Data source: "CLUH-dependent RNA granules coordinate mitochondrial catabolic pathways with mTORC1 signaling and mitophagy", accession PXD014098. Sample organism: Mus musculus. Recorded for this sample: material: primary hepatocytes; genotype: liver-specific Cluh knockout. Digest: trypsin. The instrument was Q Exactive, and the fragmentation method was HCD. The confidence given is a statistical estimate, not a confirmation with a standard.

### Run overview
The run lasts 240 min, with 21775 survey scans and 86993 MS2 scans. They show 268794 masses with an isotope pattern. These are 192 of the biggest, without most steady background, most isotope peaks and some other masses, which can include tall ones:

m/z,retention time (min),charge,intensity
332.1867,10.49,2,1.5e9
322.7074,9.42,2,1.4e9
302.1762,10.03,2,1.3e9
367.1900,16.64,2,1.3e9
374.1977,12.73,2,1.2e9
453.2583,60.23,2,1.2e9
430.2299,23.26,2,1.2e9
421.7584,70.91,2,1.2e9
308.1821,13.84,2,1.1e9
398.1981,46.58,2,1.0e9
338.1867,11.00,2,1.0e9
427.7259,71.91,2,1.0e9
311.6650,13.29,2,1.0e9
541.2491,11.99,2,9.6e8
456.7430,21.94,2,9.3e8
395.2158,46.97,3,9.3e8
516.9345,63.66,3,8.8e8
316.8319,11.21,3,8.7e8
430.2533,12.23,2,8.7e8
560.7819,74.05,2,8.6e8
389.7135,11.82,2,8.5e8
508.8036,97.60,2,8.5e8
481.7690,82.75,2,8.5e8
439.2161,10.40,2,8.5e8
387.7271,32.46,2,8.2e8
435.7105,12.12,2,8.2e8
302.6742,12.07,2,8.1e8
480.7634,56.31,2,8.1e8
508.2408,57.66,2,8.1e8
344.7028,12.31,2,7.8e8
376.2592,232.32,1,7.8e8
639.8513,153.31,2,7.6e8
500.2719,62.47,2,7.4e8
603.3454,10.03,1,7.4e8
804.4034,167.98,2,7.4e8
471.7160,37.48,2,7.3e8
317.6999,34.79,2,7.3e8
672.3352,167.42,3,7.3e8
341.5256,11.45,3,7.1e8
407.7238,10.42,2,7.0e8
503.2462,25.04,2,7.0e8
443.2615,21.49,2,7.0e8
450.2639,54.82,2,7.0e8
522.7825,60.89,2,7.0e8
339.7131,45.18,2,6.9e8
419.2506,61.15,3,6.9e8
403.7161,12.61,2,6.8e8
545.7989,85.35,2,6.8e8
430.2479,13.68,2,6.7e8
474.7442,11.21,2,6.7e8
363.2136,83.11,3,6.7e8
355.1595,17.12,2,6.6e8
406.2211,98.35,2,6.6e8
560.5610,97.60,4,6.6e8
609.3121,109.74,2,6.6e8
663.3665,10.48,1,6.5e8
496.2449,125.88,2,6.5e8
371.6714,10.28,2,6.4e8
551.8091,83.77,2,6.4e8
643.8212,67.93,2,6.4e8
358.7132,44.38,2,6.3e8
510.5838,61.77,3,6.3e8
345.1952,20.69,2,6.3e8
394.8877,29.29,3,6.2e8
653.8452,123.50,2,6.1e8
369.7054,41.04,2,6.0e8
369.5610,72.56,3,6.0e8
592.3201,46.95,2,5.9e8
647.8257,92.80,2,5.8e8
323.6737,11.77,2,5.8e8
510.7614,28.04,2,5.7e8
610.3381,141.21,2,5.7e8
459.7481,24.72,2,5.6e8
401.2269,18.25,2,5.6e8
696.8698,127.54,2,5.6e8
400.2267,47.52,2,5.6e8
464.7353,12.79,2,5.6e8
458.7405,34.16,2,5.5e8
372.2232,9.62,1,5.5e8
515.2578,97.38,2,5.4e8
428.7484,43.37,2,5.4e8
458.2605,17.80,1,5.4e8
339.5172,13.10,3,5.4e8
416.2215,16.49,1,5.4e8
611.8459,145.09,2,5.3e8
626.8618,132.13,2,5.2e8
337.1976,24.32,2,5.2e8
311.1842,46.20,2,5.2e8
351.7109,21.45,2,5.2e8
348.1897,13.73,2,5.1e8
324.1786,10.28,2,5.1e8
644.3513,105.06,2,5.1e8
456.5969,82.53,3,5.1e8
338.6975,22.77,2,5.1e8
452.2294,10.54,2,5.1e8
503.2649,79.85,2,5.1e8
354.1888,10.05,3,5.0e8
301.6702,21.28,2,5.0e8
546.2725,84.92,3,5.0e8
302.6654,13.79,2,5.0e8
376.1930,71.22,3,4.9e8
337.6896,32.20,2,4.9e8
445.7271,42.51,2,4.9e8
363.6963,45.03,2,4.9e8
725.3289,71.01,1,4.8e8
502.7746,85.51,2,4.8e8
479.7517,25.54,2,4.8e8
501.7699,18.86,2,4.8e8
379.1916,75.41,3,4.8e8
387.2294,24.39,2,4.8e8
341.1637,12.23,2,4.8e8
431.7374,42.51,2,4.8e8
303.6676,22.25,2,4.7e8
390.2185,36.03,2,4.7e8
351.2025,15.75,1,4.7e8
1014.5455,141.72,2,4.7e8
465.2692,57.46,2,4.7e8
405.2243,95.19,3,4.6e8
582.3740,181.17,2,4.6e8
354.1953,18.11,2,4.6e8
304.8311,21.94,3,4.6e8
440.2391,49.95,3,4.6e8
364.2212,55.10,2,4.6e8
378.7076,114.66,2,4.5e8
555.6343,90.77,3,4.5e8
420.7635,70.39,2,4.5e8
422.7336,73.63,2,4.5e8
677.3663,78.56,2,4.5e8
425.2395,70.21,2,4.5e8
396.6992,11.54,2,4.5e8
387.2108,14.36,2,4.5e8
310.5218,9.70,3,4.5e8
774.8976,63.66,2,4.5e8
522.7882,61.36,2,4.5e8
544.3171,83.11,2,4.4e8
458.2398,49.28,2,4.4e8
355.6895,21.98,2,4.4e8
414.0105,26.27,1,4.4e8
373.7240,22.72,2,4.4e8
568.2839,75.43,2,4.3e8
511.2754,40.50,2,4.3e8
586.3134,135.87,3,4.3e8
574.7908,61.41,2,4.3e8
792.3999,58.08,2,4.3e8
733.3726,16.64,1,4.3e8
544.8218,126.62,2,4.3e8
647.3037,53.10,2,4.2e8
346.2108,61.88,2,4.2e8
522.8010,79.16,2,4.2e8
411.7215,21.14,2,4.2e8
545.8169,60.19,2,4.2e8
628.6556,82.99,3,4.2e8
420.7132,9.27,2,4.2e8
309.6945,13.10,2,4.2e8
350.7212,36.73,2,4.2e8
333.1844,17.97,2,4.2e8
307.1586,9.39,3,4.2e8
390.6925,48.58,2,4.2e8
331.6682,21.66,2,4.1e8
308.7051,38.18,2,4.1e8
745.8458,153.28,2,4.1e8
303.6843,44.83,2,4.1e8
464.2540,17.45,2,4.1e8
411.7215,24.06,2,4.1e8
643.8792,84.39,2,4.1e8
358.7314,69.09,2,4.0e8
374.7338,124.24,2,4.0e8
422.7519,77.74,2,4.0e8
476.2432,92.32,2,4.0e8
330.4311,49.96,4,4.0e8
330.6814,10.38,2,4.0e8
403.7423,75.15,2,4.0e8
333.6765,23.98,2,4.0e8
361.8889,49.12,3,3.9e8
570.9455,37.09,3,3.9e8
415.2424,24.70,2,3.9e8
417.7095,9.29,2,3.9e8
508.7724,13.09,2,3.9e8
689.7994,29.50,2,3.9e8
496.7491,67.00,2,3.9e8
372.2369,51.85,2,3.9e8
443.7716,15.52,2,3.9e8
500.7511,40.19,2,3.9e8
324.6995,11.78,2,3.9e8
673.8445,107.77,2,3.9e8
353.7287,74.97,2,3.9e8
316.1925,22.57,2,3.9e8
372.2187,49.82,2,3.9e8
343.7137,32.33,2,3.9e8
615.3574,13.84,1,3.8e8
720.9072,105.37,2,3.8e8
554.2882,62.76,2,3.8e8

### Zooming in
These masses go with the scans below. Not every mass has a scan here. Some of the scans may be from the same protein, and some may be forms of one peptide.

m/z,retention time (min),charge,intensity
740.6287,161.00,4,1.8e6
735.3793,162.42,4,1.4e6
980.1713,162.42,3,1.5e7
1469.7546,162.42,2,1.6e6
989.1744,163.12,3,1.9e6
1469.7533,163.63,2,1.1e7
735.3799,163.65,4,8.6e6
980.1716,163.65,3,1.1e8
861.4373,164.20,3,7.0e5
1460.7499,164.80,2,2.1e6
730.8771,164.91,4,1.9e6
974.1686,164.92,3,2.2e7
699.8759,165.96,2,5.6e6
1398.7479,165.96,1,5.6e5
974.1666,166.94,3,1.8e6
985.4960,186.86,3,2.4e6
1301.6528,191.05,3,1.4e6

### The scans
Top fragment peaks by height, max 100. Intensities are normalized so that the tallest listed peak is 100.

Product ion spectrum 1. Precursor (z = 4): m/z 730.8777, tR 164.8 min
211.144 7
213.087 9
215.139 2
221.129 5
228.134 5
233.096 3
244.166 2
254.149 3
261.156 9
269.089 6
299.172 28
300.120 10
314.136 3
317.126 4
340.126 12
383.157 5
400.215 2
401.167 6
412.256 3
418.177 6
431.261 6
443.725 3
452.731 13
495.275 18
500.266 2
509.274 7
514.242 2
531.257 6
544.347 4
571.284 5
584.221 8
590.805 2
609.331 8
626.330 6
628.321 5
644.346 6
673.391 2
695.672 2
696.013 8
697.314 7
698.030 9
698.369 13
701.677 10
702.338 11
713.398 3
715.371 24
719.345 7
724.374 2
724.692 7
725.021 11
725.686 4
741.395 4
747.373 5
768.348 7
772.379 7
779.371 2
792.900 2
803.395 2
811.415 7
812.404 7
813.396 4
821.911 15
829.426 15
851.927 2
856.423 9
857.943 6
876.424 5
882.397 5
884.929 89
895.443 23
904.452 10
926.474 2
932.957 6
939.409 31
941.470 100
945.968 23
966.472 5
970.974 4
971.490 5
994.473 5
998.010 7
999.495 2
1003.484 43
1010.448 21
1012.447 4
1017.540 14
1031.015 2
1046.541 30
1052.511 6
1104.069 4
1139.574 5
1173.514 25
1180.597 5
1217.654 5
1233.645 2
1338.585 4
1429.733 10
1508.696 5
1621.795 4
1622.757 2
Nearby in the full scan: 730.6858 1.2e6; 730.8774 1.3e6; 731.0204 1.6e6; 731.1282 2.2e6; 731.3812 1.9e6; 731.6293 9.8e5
Candidates: {"GQILTMANPIIGN(-nh3)GGAPDTTARDELGLNK": "likely"}
Source protein: Carbamoyl-phosphate synthase [ammonia], mitochondrial (Cps1, Q8C196), if the peptide is right
Assigned peaks: 211.144 int. PI; 213.087 int. PD; 215.139 int. LT; 228.134 int. LN; 233.096 int. TM; 261.156 y2; 269.089 int. GN(-nh3)GG; 299.172 b3; 314.136 int. PDT; 317.126 int. MAN; 412.256 b4; 418.177 int. TMAN; 431.261 y4; 544.347 y5; 571.284 y17 3+; 609.331 y11 2+; 626.330 b6-H2O; 644.346 b6; 673.391 y6; 698.030 y21 3+; 698.369 y21 3+ 13C; 811.415 b8-H2O; 812.404 b8-NH3; 829.426 b8; 856.423 y17 2+; 876.424 y18-NH3 2+; 884.929 y18 2+; 926.474 b9; 932.957 y19-NH3 2+; 941.470 y19 2+; 998.010 y20 2+; 1046.541 y21 2+; 1217.654 y11; 1429.733 y13

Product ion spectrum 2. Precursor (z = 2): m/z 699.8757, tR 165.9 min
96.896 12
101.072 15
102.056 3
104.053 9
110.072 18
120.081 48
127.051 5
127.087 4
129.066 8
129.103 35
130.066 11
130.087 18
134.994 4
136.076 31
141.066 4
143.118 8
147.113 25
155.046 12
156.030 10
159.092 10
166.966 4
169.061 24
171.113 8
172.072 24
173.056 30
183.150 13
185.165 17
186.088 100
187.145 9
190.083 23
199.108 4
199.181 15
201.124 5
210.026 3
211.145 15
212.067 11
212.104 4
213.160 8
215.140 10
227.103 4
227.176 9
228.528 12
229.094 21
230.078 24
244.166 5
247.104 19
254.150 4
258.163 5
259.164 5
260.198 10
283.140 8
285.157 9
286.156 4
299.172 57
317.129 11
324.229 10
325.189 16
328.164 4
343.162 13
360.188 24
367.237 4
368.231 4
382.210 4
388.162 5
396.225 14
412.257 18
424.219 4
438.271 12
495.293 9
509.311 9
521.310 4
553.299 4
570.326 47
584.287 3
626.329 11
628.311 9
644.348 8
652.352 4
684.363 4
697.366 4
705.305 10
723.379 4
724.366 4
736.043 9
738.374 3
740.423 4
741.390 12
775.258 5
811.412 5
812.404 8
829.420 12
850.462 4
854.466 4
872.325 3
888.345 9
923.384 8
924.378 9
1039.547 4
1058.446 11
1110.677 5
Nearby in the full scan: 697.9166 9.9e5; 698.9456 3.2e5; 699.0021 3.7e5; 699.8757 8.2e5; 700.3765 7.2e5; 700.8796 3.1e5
Candidates: {"GQILTMANPIIGNG": "confident"}
Source protein: Carbamoyl-phosphate synthase [ammonia], mitochondrial (Cps1, Q8C196)
Assigned peaks: 101.072 imm Q; 104.053 imm M; 169.061 b2-NH3; 172.072 y2-H2O; 173.056 y2-NH3; 186.088 b2; 190.083 y2; 229.094 y3-H2O; 230.078 y3-NH3; 247.104 y3; 283.140 int. ANP; 285.157 int. IGN; 299.172 b3; 317.129 int. MAN; 324.229 int. PII; 325.189 int. NPI; 343.162 y4-NH3; 360.188 y4; 396.225 int. ANPI; 412.257 b4; 438.271 int. NPII; 495.293 b5-H2O; 553.299 y6-NH3; 570.326 y6; 626.329 b6-H2O; 644.348 b6; 684.363 y7; 697.366 b7-H2O; 738.374 y8-NH3; 811.412 b8-H2O; 812.404 b8-NH3; 829.420 b8

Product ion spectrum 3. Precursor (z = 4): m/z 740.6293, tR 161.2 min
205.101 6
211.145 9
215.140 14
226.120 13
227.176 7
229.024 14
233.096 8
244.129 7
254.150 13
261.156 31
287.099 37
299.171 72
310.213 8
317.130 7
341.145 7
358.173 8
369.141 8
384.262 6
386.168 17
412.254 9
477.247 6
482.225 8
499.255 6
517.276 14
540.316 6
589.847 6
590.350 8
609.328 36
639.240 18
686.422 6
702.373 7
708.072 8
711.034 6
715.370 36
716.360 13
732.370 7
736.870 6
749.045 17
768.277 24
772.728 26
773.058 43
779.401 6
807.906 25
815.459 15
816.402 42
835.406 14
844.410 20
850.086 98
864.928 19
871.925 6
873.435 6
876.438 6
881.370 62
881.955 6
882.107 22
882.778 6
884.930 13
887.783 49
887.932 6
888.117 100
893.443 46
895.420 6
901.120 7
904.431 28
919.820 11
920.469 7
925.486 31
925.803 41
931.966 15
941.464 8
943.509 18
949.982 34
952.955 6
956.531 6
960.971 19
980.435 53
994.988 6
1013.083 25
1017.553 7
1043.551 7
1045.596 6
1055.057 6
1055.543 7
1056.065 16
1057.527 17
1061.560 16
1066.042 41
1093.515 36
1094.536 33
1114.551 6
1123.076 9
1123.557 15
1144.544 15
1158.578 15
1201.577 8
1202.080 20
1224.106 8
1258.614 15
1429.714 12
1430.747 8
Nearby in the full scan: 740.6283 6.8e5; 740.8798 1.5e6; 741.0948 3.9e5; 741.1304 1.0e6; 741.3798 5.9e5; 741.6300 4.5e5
Candidates: no reliable match

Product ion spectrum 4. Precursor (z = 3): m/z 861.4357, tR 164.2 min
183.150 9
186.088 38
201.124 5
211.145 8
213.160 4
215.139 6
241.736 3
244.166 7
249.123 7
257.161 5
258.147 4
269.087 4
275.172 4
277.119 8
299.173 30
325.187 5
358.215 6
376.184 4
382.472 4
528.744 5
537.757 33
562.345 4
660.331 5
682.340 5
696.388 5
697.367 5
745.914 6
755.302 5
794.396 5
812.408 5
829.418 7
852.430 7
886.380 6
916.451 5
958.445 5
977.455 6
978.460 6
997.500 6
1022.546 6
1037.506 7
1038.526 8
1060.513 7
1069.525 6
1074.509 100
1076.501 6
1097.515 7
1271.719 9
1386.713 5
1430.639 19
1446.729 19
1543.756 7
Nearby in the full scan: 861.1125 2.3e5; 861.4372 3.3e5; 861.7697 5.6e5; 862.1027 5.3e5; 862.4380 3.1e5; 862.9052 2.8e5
Against scan 2, this peptide measures about 1183.55 Da heavier. Recurring here: scan 2's b2, b3 and b8. Moved by the same mass: scan 2's y3 to 1430.639 (y15 here), y4 to 1543.756 (y16 here).
Candidates: {"GQILTMANPIIGNGGAPDTTARDELG": "probable"}
Source protein: Carbamoyl-phosphate synthase [ammonia], mitochondrial (Cps1, Q8C196)
Assigned peaks: 183.150 int. PI-CO; 186.088 b2; 211.145 int. PI; 215.139 int. LT; 299.173 b3; 325.187 int. NPI; 528.744 y10-H2O 2+; 537.757 y10 2+; 660.331 y6; 697.367 b7-H2O; 812.408 b8-NH3; 829.418 b8; 977.455 y9; 978.460 y9 13C; 1022.546 b10-NH3; 1074.509 y10; 1430.639 y15; 1543.756 y16

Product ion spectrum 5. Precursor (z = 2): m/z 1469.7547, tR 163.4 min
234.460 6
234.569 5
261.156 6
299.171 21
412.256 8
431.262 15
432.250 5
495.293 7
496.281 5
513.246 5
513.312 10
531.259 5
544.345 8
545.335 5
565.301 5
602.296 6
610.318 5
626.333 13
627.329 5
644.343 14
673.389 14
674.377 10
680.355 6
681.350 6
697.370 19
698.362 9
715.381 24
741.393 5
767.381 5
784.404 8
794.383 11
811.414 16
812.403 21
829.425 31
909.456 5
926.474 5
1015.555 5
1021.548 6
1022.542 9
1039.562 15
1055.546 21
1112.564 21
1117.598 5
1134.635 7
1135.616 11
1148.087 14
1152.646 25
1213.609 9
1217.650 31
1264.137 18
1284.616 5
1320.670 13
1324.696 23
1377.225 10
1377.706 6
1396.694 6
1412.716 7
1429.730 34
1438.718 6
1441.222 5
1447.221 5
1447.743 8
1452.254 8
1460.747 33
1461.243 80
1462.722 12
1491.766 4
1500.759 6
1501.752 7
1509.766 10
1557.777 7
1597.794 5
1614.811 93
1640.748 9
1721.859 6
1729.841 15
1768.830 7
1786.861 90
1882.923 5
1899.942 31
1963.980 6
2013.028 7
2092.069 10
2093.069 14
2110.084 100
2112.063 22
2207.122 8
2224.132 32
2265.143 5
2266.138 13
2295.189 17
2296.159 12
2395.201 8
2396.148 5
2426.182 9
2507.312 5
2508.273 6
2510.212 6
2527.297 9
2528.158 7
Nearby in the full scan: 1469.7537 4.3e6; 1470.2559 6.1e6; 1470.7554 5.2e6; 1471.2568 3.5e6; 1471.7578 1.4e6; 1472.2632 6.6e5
Against scan 4, the neutral mass is about 356.21 Da heavier. Shared peaks include scan 4's b3 and b8. Moved by the same mass: scan 4's y15 to 1786.861 (y18 here), y16 to 1899.942 (y19 here).
Candidates: {"GQILTMANPIIGN(deam)GGAPDTTARDELGLNK": "confident"}
Source protein: Carbamoyl-phosphate synthase [ammonia], mitochondrial (Cps1, Q8C196)
Assigned peaks: 261.156 y2; 299.171 b3; 412.256 b4; 431.262 y4; 495.293 b5-H2O; 496.281 b5-NH3; 544.345 y5; 626.333 b6-H2O; 644.343 b6; 673.389 y6; 697.370 b7-H2O; 698.362 b7-NH3; 715.381 b7; 811.414 b8-H2O; 812.403 b8-NH3; 829.425 b8; 909.456 b9-NH3; 926.474 b9; 1015.555 y9; 1021.548 b10-H2O; 1022.542 b10-NH3; 1039.562 b10; 1055.546 y21 2+; 1112.564 y22 2+; 1134.635 b11-H2O; 1135.616 b11-NH3; 1148.087 y23 2+; 1152.646 b11; 1213.609 y24 2+; 1217.650 y11; 1264.137 y25 2+; 1320.670 y26 2+; 1324.696 b13; 1377.225 y27 2+; 1396.694 b28 2+; 1412.716 y13-NH3; 1429.730 y13; 1460.747 prec-H2O 2+; 1461.243 prec-NH3 2+; 1491.766 b16-H2O; 1500.759 y14; 1501.752 y14 13C; 1509.766 b16; 1557.777 y15; 1597.794 y16-NH3; 1614.811 y16; 1721.859 b18; 1729.841 y17; 1768.830 y18-H2O; 1786.861 y18; 1882.923 y19-NH3; 1899.942 y19; 2013.028 y20; 2092.069 y21-H2O; 2093.069 y21-NH3; 2110.084 y21; 2207.122 y22-NH3; 2224.132 y22; 2266.138 b23; 2295.189 y23; 2426.182 y24; 2508.273 b25; 2510.212 y25-NH3

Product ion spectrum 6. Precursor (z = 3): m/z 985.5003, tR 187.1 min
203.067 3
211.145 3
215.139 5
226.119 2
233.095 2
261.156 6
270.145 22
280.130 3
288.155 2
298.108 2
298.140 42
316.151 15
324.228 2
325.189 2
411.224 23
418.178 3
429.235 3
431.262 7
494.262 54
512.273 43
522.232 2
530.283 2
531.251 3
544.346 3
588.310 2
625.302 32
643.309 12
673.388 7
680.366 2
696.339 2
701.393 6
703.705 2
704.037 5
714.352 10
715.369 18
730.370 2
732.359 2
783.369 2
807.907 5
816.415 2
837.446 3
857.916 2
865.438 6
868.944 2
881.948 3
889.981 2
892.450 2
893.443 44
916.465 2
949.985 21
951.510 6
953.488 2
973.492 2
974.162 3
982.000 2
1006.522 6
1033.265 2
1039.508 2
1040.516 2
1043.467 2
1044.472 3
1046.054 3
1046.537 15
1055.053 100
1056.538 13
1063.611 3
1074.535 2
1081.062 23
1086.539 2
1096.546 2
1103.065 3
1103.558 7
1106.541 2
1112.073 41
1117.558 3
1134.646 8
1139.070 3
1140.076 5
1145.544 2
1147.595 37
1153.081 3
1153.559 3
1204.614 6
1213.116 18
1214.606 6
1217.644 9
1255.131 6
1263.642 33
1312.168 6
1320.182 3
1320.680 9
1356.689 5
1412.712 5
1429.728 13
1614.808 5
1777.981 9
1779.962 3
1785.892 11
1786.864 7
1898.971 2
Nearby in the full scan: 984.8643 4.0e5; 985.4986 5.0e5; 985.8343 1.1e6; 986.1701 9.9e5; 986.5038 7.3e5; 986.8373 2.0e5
Against scan 5, this peptide measures about 15.98 Da heavier. The peaks in common include that scan's y2, y4, y5, y6, y11, y13 and y16.
Candidates: {"GQ(deam)ILTM(ox)ANPIIGNGGAPDTTARDELGLNK": "probable"}
Source protein: Carbamoyl-phosphate synthase [ammonia], mitochondrial (Cps1, Q8C196)
Assigned peaks: 211.145 int. PI; 215.139 int. LT; 226.119 int. GAP; 261.156 y2; 324.228 int. PII; 325.189 int. NPI; 431.262 y4; 544.346 y5; 643.309 b6-H2O; 673.388 y6; 714.352 b7-H2O; 715.369 y13 2+; 732.359 b7; 807.907 y16 2+; 893.443 y18 2+; 949.985 y19 2+; 1006.522 y20 2+; 1039.508 b10-NH3; 1040.516 b10-NH3 13C; 1046.054 y21-H2O 2+; 1046.537 y21-NH3 2+; 1055.053 y21 2+; 1056.538 b10; 1103.065 y22-H2O 2+; 1103.558 y22-NH3 2+; 1112.073 y22 2+; 1139.070 y23-NH3 2+; 1147.595 y23 2+; 1217.644 y11; 1412.712 y13-NH3; 1429.728 y13; 1614.808 y16; 1898.971 y19

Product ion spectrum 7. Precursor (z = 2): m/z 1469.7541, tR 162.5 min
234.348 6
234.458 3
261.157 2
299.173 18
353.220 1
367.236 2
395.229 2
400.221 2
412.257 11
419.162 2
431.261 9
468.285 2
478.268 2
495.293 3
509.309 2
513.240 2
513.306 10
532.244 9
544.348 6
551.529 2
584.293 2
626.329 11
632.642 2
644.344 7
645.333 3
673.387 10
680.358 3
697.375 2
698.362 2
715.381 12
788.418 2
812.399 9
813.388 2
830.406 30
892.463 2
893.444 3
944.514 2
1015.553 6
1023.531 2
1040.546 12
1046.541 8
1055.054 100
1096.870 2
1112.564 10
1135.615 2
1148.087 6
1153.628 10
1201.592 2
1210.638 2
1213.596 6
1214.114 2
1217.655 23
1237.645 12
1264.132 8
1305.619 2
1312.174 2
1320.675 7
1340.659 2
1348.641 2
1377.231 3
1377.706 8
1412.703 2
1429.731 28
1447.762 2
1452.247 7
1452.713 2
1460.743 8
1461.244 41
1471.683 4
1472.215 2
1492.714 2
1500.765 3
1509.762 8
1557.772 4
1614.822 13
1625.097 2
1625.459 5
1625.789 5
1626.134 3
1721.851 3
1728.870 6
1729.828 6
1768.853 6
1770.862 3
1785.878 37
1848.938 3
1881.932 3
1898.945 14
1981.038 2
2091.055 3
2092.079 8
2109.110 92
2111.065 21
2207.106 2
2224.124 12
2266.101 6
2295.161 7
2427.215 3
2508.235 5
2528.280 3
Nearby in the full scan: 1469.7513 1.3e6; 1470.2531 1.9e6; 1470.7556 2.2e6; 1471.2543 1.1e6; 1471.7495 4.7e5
The same precursor as scan 5. A modification may sit on another residue here, which would move the fragments between the two sites. Recurring here: scan 5's y22, y22 2+, y23, y23 2+, y24 2+, y25 2+, y26 2+ and y27 2+.
Candidates: {"GQILTMAN(deam)PIIGNGGAPDTTARDELGLNK": "confident"}
Source protein: Carbamoyl-phosphate synthase [ammonia], mitochondrial (Cps1, Q8C196)
Assigned peaks: 261.157 y2; 299.173 b3; 395.229 b4-NH3; 412.257 b4; 419.162 int. TMAN(deam); 431.261 y4; 495.293 b5-H2O; 513.306 b5; 544.348 y5; 626.329 b6-H2O; 644.344 b6; 673.387 y6; 697.375 b7-H2O; 698.362 b7-NH3; 715.381 b7; 788.418 y7; 812.399 b8-H2O; 813.388 b8-NH3; 830.406 b8; 893.444 y18 2+; 944.514 y8; 1015.553 y9; 1023.531 b10-NH3; 1040.546 b10; 1046.541 y21-NH3 2+; 1055.054 y21 2+; 1112.564 y22 2+; 1135.615 b11-H2O; 1148.087 y23 2+; 1153.628 b11; 1210.638 b12; 1213.596 y24 2+; 1217.655 y11; 1264.132 y25 2+; 1312.174 y26-NH3 2+; 1320.675 y26 2+; 1377.231 y27 2+; 1412.703 y13-NH3; 1429.731 y13; 1460.743 prec-H2O 2+; 1461.244 prec-NH3 2+; 1500.765 y14; 1509.762 b16; 1557.772 y15; 1614.822 y16; 1721.851 b18; 1728.870 y17; 1768.853 y18-NH3; 1785.878 y18; 1881.932 y19-NH3; 1898.945 y19; 2091.055 y21-H2O; 2092.079 y21-NH3; 2109.110 y21; 2207.106 y22-NH3; 2224.124 y22; 2266.101 b23; 2295.161 y23; 2508.235 b25

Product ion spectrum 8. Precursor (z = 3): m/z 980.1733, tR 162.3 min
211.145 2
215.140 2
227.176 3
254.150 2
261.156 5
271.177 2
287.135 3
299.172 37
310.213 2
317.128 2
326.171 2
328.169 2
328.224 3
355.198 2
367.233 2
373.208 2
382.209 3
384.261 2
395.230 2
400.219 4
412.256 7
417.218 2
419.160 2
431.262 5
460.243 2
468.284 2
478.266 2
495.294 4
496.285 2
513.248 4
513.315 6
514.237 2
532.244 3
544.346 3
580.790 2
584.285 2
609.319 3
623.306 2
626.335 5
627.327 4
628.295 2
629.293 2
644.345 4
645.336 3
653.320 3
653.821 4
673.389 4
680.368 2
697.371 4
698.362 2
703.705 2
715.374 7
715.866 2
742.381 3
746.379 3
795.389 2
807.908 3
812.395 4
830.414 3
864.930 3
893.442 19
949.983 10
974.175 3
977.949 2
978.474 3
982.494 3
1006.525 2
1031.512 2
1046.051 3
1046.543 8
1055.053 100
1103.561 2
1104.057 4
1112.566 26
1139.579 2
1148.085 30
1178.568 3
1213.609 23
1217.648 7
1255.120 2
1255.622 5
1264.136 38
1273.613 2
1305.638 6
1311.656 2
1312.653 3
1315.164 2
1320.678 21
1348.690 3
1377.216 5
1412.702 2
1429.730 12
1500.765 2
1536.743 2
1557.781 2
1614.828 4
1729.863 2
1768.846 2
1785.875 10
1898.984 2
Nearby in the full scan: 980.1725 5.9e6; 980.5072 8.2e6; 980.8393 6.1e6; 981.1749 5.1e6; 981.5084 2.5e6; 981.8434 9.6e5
Same neutral mass as scan 5, in a different charge state. A modification may sit on another residue here, which would move the fragments between the two sites. Shared peaks include that scan's y14, y15, y22 2+, y23 2+, y24 2+, y25 2+, y26 2+ and y27 2+.
Candidates: {"GQILTMAN(deam)PIIGNGGAPDTTARDELGLNK": "confident"}
Source protein: Carbamoyl-phosphate synthase [ammonia], mitochondrial (Cps1, Q8C196)
Assigned peaks: 211.145 int. PI; 215.140 int. LT; 227.176 int. IL; 261.156 y2; 271.177 a3; 299.172 b3; 310.213 int. ILT-H2O; 326.171 int. N(deam)PI; 328.224 int. ILT; 384.261 a4; 395.230 b4-NH3; 412.256 b4; 417.218 int. LTMA; 419.160 int. TMAN(deam); 431.262 y4; 495.294 b5-H2O; 544.346 y5; 626.335 b6-H2O; 644.345 b6; 673.389 y6; 697.371 b7-H2O; 698.362 b7-NH3; 742.381 y14-NH3 2+; 807.908 y16 2+; 812.395 b8-H2O; 830.414 b8; 864.930 y17 2+; 893.442 y18 2+; 949.983 y19 2+; 974.175 prec-H2O 3+; 1006.525 y20 2+; 1046.051 y21-H2O 2+; 1046.543 y21-NH3 2+; 1055.053 y21 2+; 1103.561 y22-H2O 2+; 1104.057 y22-NH3 2+; 1112.566 y22 2+; 1139.579 y23-NH3 2+; 1148.085 y23 2+; 1213.609 y24 2+; 1217.648 y11; 1255.120 y25-H2O 2+; 1255.622 y25-NH3 2+; 1264.136 y25 2+; 1311.656 y26-H2O 2+; 1320.678 y26 2+; 1377.216 y27 2+; 1412.702 y13-NH3; 1429.730 y13; 1500.765 y14; 1557.781 y15; 1768.846 y18-NH3; 1785.875 y18

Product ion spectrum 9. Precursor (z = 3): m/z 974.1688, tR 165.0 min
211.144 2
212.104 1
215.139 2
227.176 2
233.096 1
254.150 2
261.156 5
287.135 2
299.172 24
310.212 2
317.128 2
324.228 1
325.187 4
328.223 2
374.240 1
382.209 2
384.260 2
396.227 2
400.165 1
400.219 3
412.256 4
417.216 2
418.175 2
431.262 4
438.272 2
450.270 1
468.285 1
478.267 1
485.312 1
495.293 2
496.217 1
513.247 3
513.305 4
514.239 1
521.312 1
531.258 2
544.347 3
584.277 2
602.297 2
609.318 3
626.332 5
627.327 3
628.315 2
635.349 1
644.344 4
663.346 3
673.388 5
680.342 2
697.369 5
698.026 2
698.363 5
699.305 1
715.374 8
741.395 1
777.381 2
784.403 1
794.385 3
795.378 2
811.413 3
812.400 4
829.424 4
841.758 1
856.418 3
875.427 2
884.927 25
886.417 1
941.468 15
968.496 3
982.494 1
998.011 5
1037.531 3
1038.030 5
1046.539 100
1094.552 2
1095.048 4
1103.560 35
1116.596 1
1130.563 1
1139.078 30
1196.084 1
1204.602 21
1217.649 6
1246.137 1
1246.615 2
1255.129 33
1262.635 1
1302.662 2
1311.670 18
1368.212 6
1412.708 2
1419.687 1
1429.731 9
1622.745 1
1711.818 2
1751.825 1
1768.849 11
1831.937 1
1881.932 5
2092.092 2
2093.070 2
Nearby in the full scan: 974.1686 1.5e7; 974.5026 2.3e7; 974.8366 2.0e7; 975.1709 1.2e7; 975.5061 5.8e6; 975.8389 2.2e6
Against scan 7, this peptide measures about 18.01 Da lighter. The peaks in common include that scan's b6, b7, y2, y4, y5, y6, y11 and y13. Shifted by that mass, divided by the ion's charge: that scan's y22 2+ to 1103.560, y23 2+ to 1139.078, y24 2+ to 1204.602, y25 2+ to 1255.129, y26 2+ to 1311.670.
Candidates: {"GQILTMANPIIGN(-nh3)GGAPDTTARDELGLNK": "likely"}
Source protein: Carbamoyl-phosphate synthase [ammonia], mitochondrial (Cps1, Q8C196), if the peptide is right
Assigned peaks: 211.144 int. PI; 212.104 int. NP; 215.139 int. LT; 227.176 int. IL; 233.096 int. TM; 261.156 y2; 299.172 b3; 310.212 int. ILT-H2O; 317.128 int. MAN; 324.228 int. PII; 325.187 int. NPI; 328.223 int. ILT; 374.240 y3; 384.260 a4; 396.227 int. ANPI; 412.256 b4; 417.216 int. LTMA; 418.175 int. TMAN; 431.262 y4; 438.272 int. NPII; 478.267 int. PIIGN(-nh3); 485.312 a5; 495.293 b5-H2O; 513.305 b5; 544.347 y5; 626.332 b6-H2O; 644.344 b6; 673.388 y6; 697.369 b7-H2O; 715.374 b7; 811.413 b8-H2O; 812.400 b8-NH3; 829.424 b8; 856.418 y17 2+; 884.927 y18 2+; 941.468 y19 2+; 968.496 prec-NH3 3+; 998.011 y20 2+; 1037.531 y21-H2O 2+; 1038.030 y21-NH3 2+; 1046.539 y21 2+; 1094.552 y22-H2O 2+; 1095.048 y22-NH3 2+; 1103.560 y22 2+; 1116.596 y10; 1130.563 y23-NH3 2+; 1139.078 y23 2+; 1196.084 y24-NH3 2+; 1204.602 y24 2+; 1217.649 y11; 1246.615 y25-NH3 2+; 1255.129 y25 2+; 1302.662 y26-H2O 2+; 1311.670 y26 2+; 1368.212 y27 2+; 1412.708 y13-NH3; 1429.731 y13; 1711.818 y17; 1751.825 y18-NH3; 1768.849 y18; 1881.932 y19

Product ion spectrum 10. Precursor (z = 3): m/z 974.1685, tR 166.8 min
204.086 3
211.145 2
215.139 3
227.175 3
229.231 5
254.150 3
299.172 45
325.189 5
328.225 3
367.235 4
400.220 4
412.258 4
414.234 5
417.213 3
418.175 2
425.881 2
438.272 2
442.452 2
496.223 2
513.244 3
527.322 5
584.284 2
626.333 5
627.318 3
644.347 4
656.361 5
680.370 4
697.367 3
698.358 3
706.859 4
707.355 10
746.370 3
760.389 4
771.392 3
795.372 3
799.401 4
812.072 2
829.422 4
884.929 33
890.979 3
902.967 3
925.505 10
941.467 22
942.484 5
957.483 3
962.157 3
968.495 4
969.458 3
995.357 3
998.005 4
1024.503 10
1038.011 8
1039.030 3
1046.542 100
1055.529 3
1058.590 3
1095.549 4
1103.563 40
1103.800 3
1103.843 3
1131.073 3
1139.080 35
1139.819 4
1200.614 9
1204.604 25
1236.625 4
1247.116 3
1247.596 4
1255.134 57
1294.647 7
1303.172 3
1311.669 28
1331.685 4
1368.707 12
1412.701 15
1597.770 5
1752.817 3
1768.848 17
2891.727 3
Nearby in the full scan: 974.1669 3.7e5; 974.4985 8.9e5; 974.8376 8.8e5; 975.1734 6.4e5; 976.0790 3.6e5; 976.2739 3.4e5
Compared with scan 7, the neutral mass is about 18.01 Da lighter. Shared peaks include scan 7's b3, b4 and b6. Shifted by that mass, divided by the ion's charge: scan 7's y22 2+ to 1103.563, y23 2+ to 1139.080, y24 2+ to 1204.604, y25 2+ to 1255.134, y26 2+ to 1311.669.
Candidates: {"GQILTMANPIIGNGGAPDTTARDELGLN(-nh3)K": "likely"}
Source protein: Carbamoyl-phosphate synthase [ammonia], mitochondrial (Cps1, Q8C196), if the peptide is right
Assigned peaks: 211.145 int. PI; 215.139 int. LT; 227.175 int. IL; 299.172 b3; 325.189 int. NPI; 328.225 int. ILT; 412.258 b4; 414.234 y4; 418.175 int. TMAN; 438.272 int. NPII; 527.322 y5; 626.333 b6-H2O; 627.318 b6-NH3; 644.347 b6; 656.361 y6; 697.367 b7-H2O; 698.358 b7-NH3; 706.859 y13 2+; 771.392 y7; 799.401 y16 2+; 829.422 b8; 884.929 y18 2+; 941.467 y19 2+; 968.495 prec-NH3 3+; 998.005 y20 2+; 1038.011 y21-NH3 2+; 1046.542 y21 2+; 1103.563 y22 2+; 1139.080 y23 2+; 1200.614 y11; 1204.604 y24 2+; 1255.134 y25 2+; 1303.172 y26-NH3 2+; 1311.669 y26 2+; 1412.701 y13; 1597.770 y16; 1768.848 y18

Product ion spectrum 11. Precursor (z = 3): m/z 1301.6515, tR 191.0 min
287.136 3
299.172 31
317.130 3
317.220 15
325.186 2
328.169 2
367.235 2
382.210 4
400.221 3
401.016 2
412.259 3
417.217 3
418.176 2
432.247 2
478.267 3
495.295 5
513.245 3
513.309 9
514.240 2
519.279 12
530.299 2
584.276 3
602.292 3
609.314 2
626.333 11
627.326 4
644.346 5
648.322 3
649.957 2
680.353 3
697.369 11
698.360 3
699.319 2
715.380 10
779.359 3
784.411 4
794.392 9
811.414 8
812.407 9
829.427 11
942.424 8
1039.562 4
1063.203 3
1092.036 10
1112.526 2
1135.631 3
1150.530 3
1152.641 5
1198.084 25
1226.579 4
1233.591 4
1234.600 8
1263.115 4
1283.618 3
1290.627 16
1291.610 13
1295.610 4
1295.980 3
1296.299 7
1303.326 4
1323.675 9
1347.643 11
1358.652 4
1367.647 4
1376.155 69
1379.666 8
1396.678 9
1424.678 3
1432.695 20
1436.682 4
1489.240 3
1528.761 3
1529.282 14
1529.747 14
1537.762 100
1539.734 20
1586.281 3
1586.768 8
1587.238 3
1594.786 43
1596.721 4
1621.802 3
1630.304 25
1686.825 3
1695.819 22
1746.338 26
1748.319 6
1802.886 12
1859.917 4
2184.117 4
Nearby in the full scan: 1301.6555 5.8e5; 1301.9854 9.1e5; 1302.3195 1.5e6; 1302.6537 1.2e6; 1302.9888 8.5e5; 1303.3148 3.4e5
Against scan 4, the neutral mass is about 1320.65 Da heavier. Recurring here: that scan's b3 and b8. Moved by the same mass, divided by the ion's charge: scan 4's y10 2+ to 1198.084 (y21 2+ here).
Candidates: {"GQILTMANPIIGNGGAPDTTARDELGLNK(ac)YMESDGIK": "probable"}
Source protein: Carbamoyl-phosphate synthase [ammonia], mitochondrial (Cps1, Q8C196)
Assigned peaks: 299.172 b3; 317.130 int. MAN; 317.220 y3; 325.186 int. NPI; 412.259 b4; 417.217 int. LTMA; 418.176 int. TMAN; 432.247 y4; 495.295 b5-H2O; 513.309 b5; 519.279 y5; 626.333 b6-H2O; 627.326 b6-NH3; 644.346 b6; 648.322 y6; 697.369 b7-H2O; 698.360 b7-NH3; 715.380 b7; 779.359 y7; 811.414 b8-H2O; 812.407 b8-NH3; 829.427 b8; 942.424 y8; 1039.562 b10; 1092.036 y19 2+; 1112.526 y9; 1135.631 b11-NH3; 1152.641 b11; 1198.084 y21 2+; 1226.579 y10; 1233.591 y22 2+; 1290.627 y24 2+; 1295.980 prec-NH3 3+; 1347.643 y25 2+; 1367.647 y26-NH3 2+; 1376.155 y26 2+; 1379.666 y12-NH3; 1396.678 y12; 1432.695 y27 2+; 1489.240 y28 2+; 1528.761 y29-H2O 2+; 1537.762 y29 2+; 1586.281 y30-NH3 2+; 1594.786 y30 2+; 1621.802 y14-NH3; 1630.304 y31 2+; 1686.825 y32-H2O 2+; 1695.819 y32 2+; 1746.338 y33 2+; 1802.886 y34 2+

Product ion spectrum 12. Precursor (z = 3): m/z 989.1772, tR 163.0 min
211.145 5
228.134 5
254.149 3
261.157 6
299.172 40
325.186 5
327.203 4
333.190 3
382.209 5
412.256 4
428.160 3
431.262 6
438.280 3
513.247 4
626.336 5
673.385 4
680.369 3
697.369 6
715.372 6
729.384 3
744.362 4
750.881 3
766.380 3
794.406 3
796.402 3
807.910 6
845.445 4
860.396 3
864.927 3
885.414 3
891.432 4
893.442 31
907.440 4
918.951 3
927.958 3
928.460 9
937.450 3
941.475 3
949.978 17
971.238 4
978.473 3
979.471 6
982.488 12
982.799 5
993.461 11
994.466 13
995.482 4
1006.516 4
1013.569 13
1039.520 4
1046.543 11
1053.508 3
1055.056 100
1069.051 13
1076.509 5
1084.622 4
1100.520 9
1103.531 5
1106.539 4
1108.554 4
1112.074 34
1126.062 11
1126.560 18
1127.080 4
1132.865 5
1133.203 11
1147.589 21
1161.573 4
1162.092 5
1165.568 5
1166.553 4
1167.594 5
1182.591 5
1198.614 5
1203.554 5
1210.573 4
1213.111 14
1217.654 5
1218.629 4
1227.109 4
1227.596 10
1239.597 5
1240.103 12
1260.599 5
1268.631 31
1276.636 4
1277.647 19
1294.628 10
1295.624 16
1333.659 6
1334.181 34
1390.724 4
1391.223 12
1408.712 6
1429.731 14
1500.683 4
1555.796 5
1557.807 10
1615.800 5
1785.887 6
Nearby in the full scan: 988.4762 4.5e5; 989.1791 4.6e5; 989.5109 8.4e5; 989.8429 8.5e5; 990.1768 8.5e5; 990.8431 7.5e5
Against scan 8, the neutral mass is about 27.01 Da heavier. Shared peaks include scan 8's y15, y16 2+, y17 2+, y18, y18 2+, y19 2+, y20 2+ and y21 2+. Shifted by that mass, divided by the ion's charge: scan 8's y25 2+ to 1277.647, y26 2+ to 1334.181, y27 2+ to 1390.724.
Candidates: {"GQILT(fo)MANPIIGNGGAPDTTARDELGLNK": "probable"}
Source protein: Carbamoyl-phosphate synthase [ammonia], mitochondrial (Cps1, Q8C196)
Assigned peaks: 211.145 int. PI; 228.134 int. LN; 261.157 y2; 299.172 b3; 325.186 int. NPI; 412.256 b4; 431.262 y4; 673.385 y6; 715.372 y13 2+; 750.881 y14 2+; 807.910 y16 2+; 864.927 y17 2+; 893.442 y18 2+; 937.450 b9-NH3; 941.475 y19-NH3 2+; 949.978 y19 2+; 1006.516 y20 2+; 1046.543 y21-NH3 2+; 1055.056 y21 2+; 1112.074 y22 2+; 1147.589 y23 2+; 1213.111 y24 2+; 1217.654 y11; 1268.631 y25-H2O 2+; 1277.647 y25 2+; 1334.181 y26 2+; 1390.724 y27 2+; 1391.223 y27 2+ 13C; 1408.712 b14; 1429.731 y13; 1557.807 y15; 1615.800 b17-H2O; 1785.887 y18

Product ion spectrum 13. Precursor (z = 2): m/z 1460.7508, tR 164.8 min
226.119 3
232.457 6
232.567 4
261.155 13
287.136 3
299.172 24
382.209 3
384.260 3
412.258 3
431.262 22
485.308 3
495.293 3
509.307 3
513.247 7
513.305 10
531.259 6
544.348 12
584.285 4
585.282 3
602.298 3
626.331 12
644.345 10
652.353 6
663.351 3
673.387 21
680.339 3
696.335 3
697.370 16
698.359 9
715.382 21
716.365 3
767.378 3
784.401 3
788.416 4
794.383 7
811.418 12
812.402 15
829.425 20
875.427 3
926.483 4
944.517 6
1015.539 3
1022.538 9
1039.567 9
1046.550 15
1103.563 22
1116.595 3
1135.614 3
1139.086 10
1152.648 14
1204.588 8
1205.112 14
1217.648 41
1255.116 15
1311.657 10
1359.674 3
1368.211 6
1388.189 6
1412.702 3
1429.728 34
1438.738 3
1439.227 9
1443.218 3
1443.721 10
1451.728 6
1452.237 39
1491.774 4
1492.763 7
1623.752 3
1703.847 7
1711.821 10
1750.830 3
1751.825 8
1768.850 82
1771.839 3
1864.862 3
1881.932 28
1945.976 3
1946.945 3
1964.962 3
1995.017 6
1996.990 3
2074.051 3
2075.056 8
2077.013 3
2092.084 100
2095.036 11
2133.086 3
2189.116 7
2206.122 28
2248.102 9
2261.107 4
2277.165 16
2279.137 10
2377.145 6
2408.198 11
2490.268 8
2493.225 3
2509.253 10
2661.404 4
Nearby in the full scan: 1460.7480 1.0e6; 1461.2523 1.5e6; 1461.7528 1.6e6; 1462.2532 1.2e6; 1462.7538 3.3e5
Relative to scan 7, the neutral mass is about 18.01 Da lighter. Shared peaks include scan 7's y4, y5, y6, y7, y8, y9, y11 and y13. Shifted by that mass: that scan's b16 to 1491.774, b18 to 1703.847, b23 to 2248.102, b25 to 2490.268, y22 to 2206.122.
Candidates: {"GQILTMANPIIGN(-nh3)GGAPDTTARDELGLNK": "likely"}
Source protein: Carbamoyl-phosphate synthase [ammonia], mitochondrial (Cps1, Q8C196), if the peptide is right
Assigned peaks: 226.119 int. GAP; 261.155 y2; 299.172 b3; 384.260 a4; 412.258 b4; 431.262 y4; 485.308 a5; 495.293 b5-H2O; 513.305 b5; 544.348 y5; 626.331 b6-H2O; 644.345 b6; 673.387 y6; 697.370 b7-H2O; 698.359 b7-NH3; 715.382 b7; 788.416 y7; 811.418 b8-H2O; 812.402 b8-NH3; 829.425 b8; 926.483 b9; 944.517 y8; 1015.539 y9; 1022.538 b10-NH3; 1039.567 b10; 1046.550 y21 2+; 1103.563 y22 2+; 1116.595 y10; 1135.614 b11-NH3; 1139.086 y23 2+; 1152.648 b11; 1204.588 y24 2+; 1217.648 y11; 1255.116 y25 2+; 1311.657 y26 2+; 1359.674 y27-NH3 2+; 1368.211 y27 2+; 1412.702 y13-NH3; 1429.728 y13; 1451.728 prec-H2O 2+; 1452.237 prec-NH3 2+; 1491.774 b16; 1703.847 b18; 1711.821 y17; 1750.830 y18-H2O; 1751.825 y18-NH3; 1768.850 y18; 1881.932 y19; 1995.017 y20; 2074.051 y21-H2O; 2075.056 y21-NH3; 2092.084 y21; 2133.086 b22; 2189.116 y22-NH3; 2206.122 y22; 2248.102 b23; 2277.165 y23; 2377.145 b24; 2408.198 y24; 2490.268 b25; 2509.253 y25

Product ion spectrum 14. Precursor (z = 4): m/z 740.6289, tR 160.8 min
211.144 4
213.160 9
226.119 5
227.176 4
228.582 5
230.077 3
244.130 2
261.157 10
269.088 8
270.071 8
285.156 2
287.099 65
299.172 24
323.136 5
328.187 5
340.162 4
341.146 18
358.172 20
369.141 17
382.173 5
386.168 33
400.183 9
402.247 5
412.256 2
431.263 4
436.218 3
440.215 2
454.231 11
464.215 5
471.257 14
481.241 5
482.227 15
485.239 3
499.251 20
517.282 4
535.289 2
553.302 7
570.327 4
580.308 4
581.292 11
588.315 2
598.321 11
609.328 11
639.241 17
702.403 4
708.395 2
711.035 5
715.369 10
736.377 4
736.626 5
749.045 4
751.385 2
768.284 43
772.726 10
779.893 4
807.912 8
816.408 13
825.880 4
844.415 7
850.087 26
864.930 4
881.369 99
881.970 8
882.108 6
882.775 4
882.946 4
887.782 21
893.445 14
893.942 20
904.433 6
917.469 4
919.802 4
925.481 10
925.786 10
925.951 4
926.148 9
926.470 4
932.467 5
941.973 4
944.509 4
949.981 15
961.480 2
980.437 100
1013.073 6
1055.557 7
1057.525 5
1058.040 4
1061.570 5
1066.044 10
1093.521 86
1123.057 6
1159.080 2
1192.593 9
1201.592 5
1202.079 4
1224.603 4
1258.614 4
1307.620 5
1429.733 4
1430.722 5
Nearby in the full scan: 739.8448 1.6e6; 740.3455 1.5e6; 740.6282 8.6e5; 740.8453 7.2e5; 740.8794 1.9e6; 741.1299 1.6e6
Candidates: none found

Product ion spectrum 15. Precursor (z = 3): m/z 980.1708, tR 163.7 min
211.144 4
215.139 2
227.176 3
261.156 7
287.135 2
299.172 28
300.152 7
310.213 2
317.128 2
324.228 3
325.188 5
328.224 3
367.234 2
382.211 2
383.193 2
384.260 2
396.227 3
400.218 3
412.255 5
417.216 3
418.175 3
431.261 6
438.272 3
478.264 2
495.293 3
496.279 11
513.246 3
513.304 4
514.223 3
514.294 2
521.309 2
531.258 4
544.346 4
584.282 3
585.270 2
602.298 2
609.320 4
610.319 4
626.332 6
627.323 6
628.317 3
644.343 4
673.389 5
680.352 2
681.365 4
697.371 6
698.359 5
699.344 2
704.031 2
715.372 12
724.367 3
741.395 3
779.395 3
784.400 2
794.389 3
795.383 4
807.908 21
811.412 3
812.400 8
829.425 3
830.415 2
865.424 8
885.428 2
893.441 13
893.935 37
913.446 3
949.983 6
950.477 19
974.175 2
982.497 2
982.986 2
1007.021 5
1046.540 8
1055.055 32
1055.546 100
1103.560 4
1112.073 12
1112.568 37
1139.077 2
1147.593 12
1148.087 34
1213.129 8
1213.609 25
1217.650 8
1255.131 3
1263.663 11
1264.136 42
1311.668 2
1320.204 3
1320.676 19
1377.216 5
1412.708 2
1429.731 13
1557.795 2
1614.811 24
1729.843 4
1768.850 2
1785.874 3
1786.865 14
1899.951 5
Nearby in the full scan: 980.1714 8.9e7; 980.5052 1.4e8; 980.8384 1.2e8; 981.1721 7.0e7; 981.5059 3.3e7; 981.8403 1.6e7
The same neutral mass as scan 7, at another charge. A modification may sit on another residue here, which would move the fragments between the two sites. The peaks in common include that scan's y15, y16, y22 2+, y23 2+, y24 2+, y25 2+, y26 2+ and y27 2+.
Candidates: {"GQILTMANPIIGN(deam)GGAPDTTARDELGLNK": "confident"}
Source protein: Carbamoyl-phosphate synthase [ammonia], mitochondrial (Cps1, Q8C196)
Assigned peaks: 211.144 int. PI; 215.139 int. LT; 227.176 int. IL; 261.156 y2; 299.172 b3; 310.213 int. ILT-H2O; 317.128 int. MAN; 324.228 int. PII; 325.188 int. NPI; 328.224 int. ILT; 384.260 a4; 396.227 int. ANPI; 412.255 b4; 417.216 int. LTMA; 418.175 int. TMAN; 431.261 y4; 438.272 int. NPII; 495.293 b5-H2O; 496.279 b5-NH3; 513.304 b5; 544.346 y5; 626.332 b6-H2O; 627.323 b6-NH3; 644.343 b6; 673.389 y6; 697.371 b7-H2O; 698.359 b7-NH3; 779.395 y15 2+; 807.908 y16 2+; 811.412 b8-H2O; 812.400 b8-NH3; 829.425 b8; 865.424 y17 2+; 885.428 y18-NH3 2+; 893.935 y18 2+; 950.477 y19 2+; 974.175 prec-H2O 3+; 1007.021 y20 2+; 1046.540 y21-H2O 2+; 1055.546 y21 2+; 1103.560 y22-H2O 2+; 1112.568 y22 2+; 1139.077 y23-H2O 2+; 1148.087 y23 2+; 1213.609 y24 2+; 1217.650 y11; 1255.131 y25-H2O 2+; 1264.136 y25 2+; 1311.668 y26-H2O 2+; 1320.676 y26 2+; 1377.216 y27 2+; 1412.708 y13-NH3; 1429.731 y13; 1557.795 y15; 1614.811 y16; 1729.843 y17; 1768.850 y18-H2O; 1786.865 y18; 1899.951 y19

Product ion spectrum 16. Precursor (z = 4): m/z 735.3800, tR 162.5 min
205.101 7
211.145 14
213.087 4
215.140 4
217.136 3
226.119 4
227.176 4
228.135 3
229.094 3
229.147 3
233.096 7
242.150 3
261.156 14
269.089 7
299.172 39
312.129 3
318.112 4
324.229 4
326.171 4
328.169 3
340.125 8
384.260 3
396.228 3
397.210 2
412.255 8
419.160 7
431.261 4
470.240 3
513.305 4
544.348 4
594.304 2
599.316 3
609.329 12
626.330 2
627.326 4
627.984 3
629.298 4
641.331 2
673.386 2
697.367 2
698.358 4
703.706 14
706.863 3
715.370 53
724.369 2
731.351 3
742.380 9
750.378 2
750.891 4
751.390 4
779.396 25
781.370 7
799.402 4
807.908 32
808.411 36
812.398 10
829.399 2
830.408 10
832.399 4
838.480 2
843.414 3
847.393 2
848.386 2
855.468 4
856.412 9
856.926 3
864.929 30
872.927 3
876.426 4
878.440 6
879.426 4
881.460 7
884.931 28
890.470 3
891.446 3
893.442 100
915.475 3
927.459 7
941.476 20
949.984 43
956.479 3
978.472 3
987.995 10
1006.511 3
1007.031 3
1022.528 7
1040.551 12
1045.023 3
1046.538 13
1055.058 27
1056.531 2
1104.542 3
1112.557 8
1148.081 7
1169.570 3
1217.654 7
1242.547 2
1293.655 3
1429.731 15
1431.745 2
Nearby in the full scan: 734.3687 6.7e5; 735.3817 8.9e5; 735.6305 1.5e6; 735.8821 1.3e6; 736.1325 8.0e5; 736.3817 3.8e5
Same neutral mass as scan 15, at another charge. A modification may sit on another residue here, which would move the fragments between the two sites. Recurring here: that scan's y5, y6, y11, y13, y15 2+, y16 2+, y22 2+ and y23 2+.
Candidates: {"GQILTMAN(deam)PIIGNGGAPDTTARDELGLNK": "probable"}
Source protein: Carbamoyl-phosphate synthase [ammonia], mitochondrial (Cps1, Q8C196)
Assigned peaks: 205.101 int. TM-CO; 211.145 int. PI; 213.087 int. N(deam)P; 215.140 int. LT; 226.119 int. GAP; 227.176 int. IL; 228.135 int. LN; 229.094 int. GNG; 233.096 int. TM; 242.150 int. QI; 261.156 y2; 299.172 b3; 318.112 int. MAN(deam); 324.229 int. PII; 326.171 int. N(deam)PI; 384.260 a4; 397.210 int. AN(deam)PI; 412.255 b4; 419.160 int. TMAN(deam); 431.261 y4; 513.305 b5; 544.348 y5; 609.329 y11 2+; 626.330 b6-H2O; 627.326 b6-NH3; 673.386 y6; 697.367 b7-H2O; 698.358 b7-NH3; 703.706 y21 3+; 706.863 y13-NH3 2+; 742.380 y14-NH3 2+; 750.891 y14 2+; 751.390 y14 2+ 13C; 779.396 y15 2+; 799.402 y16-NH3 2+; 807.908 y16 2+; 808.411 y16 2+ 13C; 812.398 b8-H2O; 830.408 b8; 856.412 y17-NH3 2+; 864.929 y17 2+; 884.931 y18-NH3 2+; 893.442 y18 2+; 927.459 b9; 941.476 y19-NH3 2+; 949.984 y19 2+; 1006.511 y20 2+; 1022.528 b10-H2O; 1040.551 b10; 1046.538 y21-NH3 2+; 1055.058 y21 2+; 1112.557 y22 2+; 1148.081 y23 2+; 1217.654 y11; 1429.731 y13

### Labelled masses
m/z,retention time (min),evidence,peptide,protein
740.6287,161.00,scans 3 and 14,unlabelled,-
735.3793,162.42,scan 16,GQILTMAN(deam)PIIGNGGAPDTTARDELGLNK,Cps1
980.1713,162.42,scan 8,GQILTMAN(deam)PIIGNGGAPDTTARDELGLNK,Cps1
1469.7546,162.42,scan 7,GQILTMAN(deam)PIIGNGGAPDTTARDELGLNK,Cps1
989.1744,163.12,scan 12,GQILT(fo)MANPIIGNGGAPDTTARDELGLNK,Cps1
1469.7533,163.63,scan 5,GQILTMANPIIGN(deam)GGAPDTTARDELGLNK,Cps1
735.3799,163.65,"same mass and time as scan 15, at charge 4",GQILTMANPIIGN(deam)GGAPDTTARDELGLNK,Cps1
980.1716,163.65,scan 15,GQILTMANPIIGN(deam)GGAPDTTARDELGLNK,Cps1
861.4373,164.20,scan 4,GQILTMANPIIGNGGAPDTTARDELG,Cps1
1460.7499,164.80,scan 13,GQILTMANPIIGN(-nh3)GGAPDTTARDELGLNK (uncertain),"Cps1, if the peptide is right"
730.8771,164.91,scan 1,GQILTMANPIIGN(-nh3)GGAPDTTARDELGLNK (uncertain),"Cps1, if the peptide is right"
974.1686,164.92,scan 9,GQILTMANPIIGN(-nh3)GGAPDTTARDELGLNK (uncertain),"Cps1, if the peptide is right"
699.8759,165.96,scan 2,GQILTMANPIIGNG,Cps1
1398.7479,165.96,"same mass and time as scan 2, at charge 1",GQILTMANPIIGNG,Cps1
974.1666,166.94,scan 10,GQILTMANPIIGNGGAPDTTARDELGLN(-nh3)K (uncertain),"Cps1, if the peptide is right"
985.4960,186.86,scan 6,GQ(deam)ILTM(ox)ANPIIGNGGAPDTTARDELGLNK,Cps1
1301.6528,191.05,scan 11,GQILTMANPIIGNGGAPDTTARDELGLNK(ac)YMESDGIK,Cps1

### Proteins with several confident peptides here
- Scans 2, 4, 5, 6, 7, 8, 11, 12, 15 and 16: 4 peptides of Carbamoyl-phosphate synthase [ammonia], mitochondrial (Cps1, Q8C196). These scans cover residues 91-127 of its 1500 residues. Scans 1, 9, 10 and 13 may belong here too.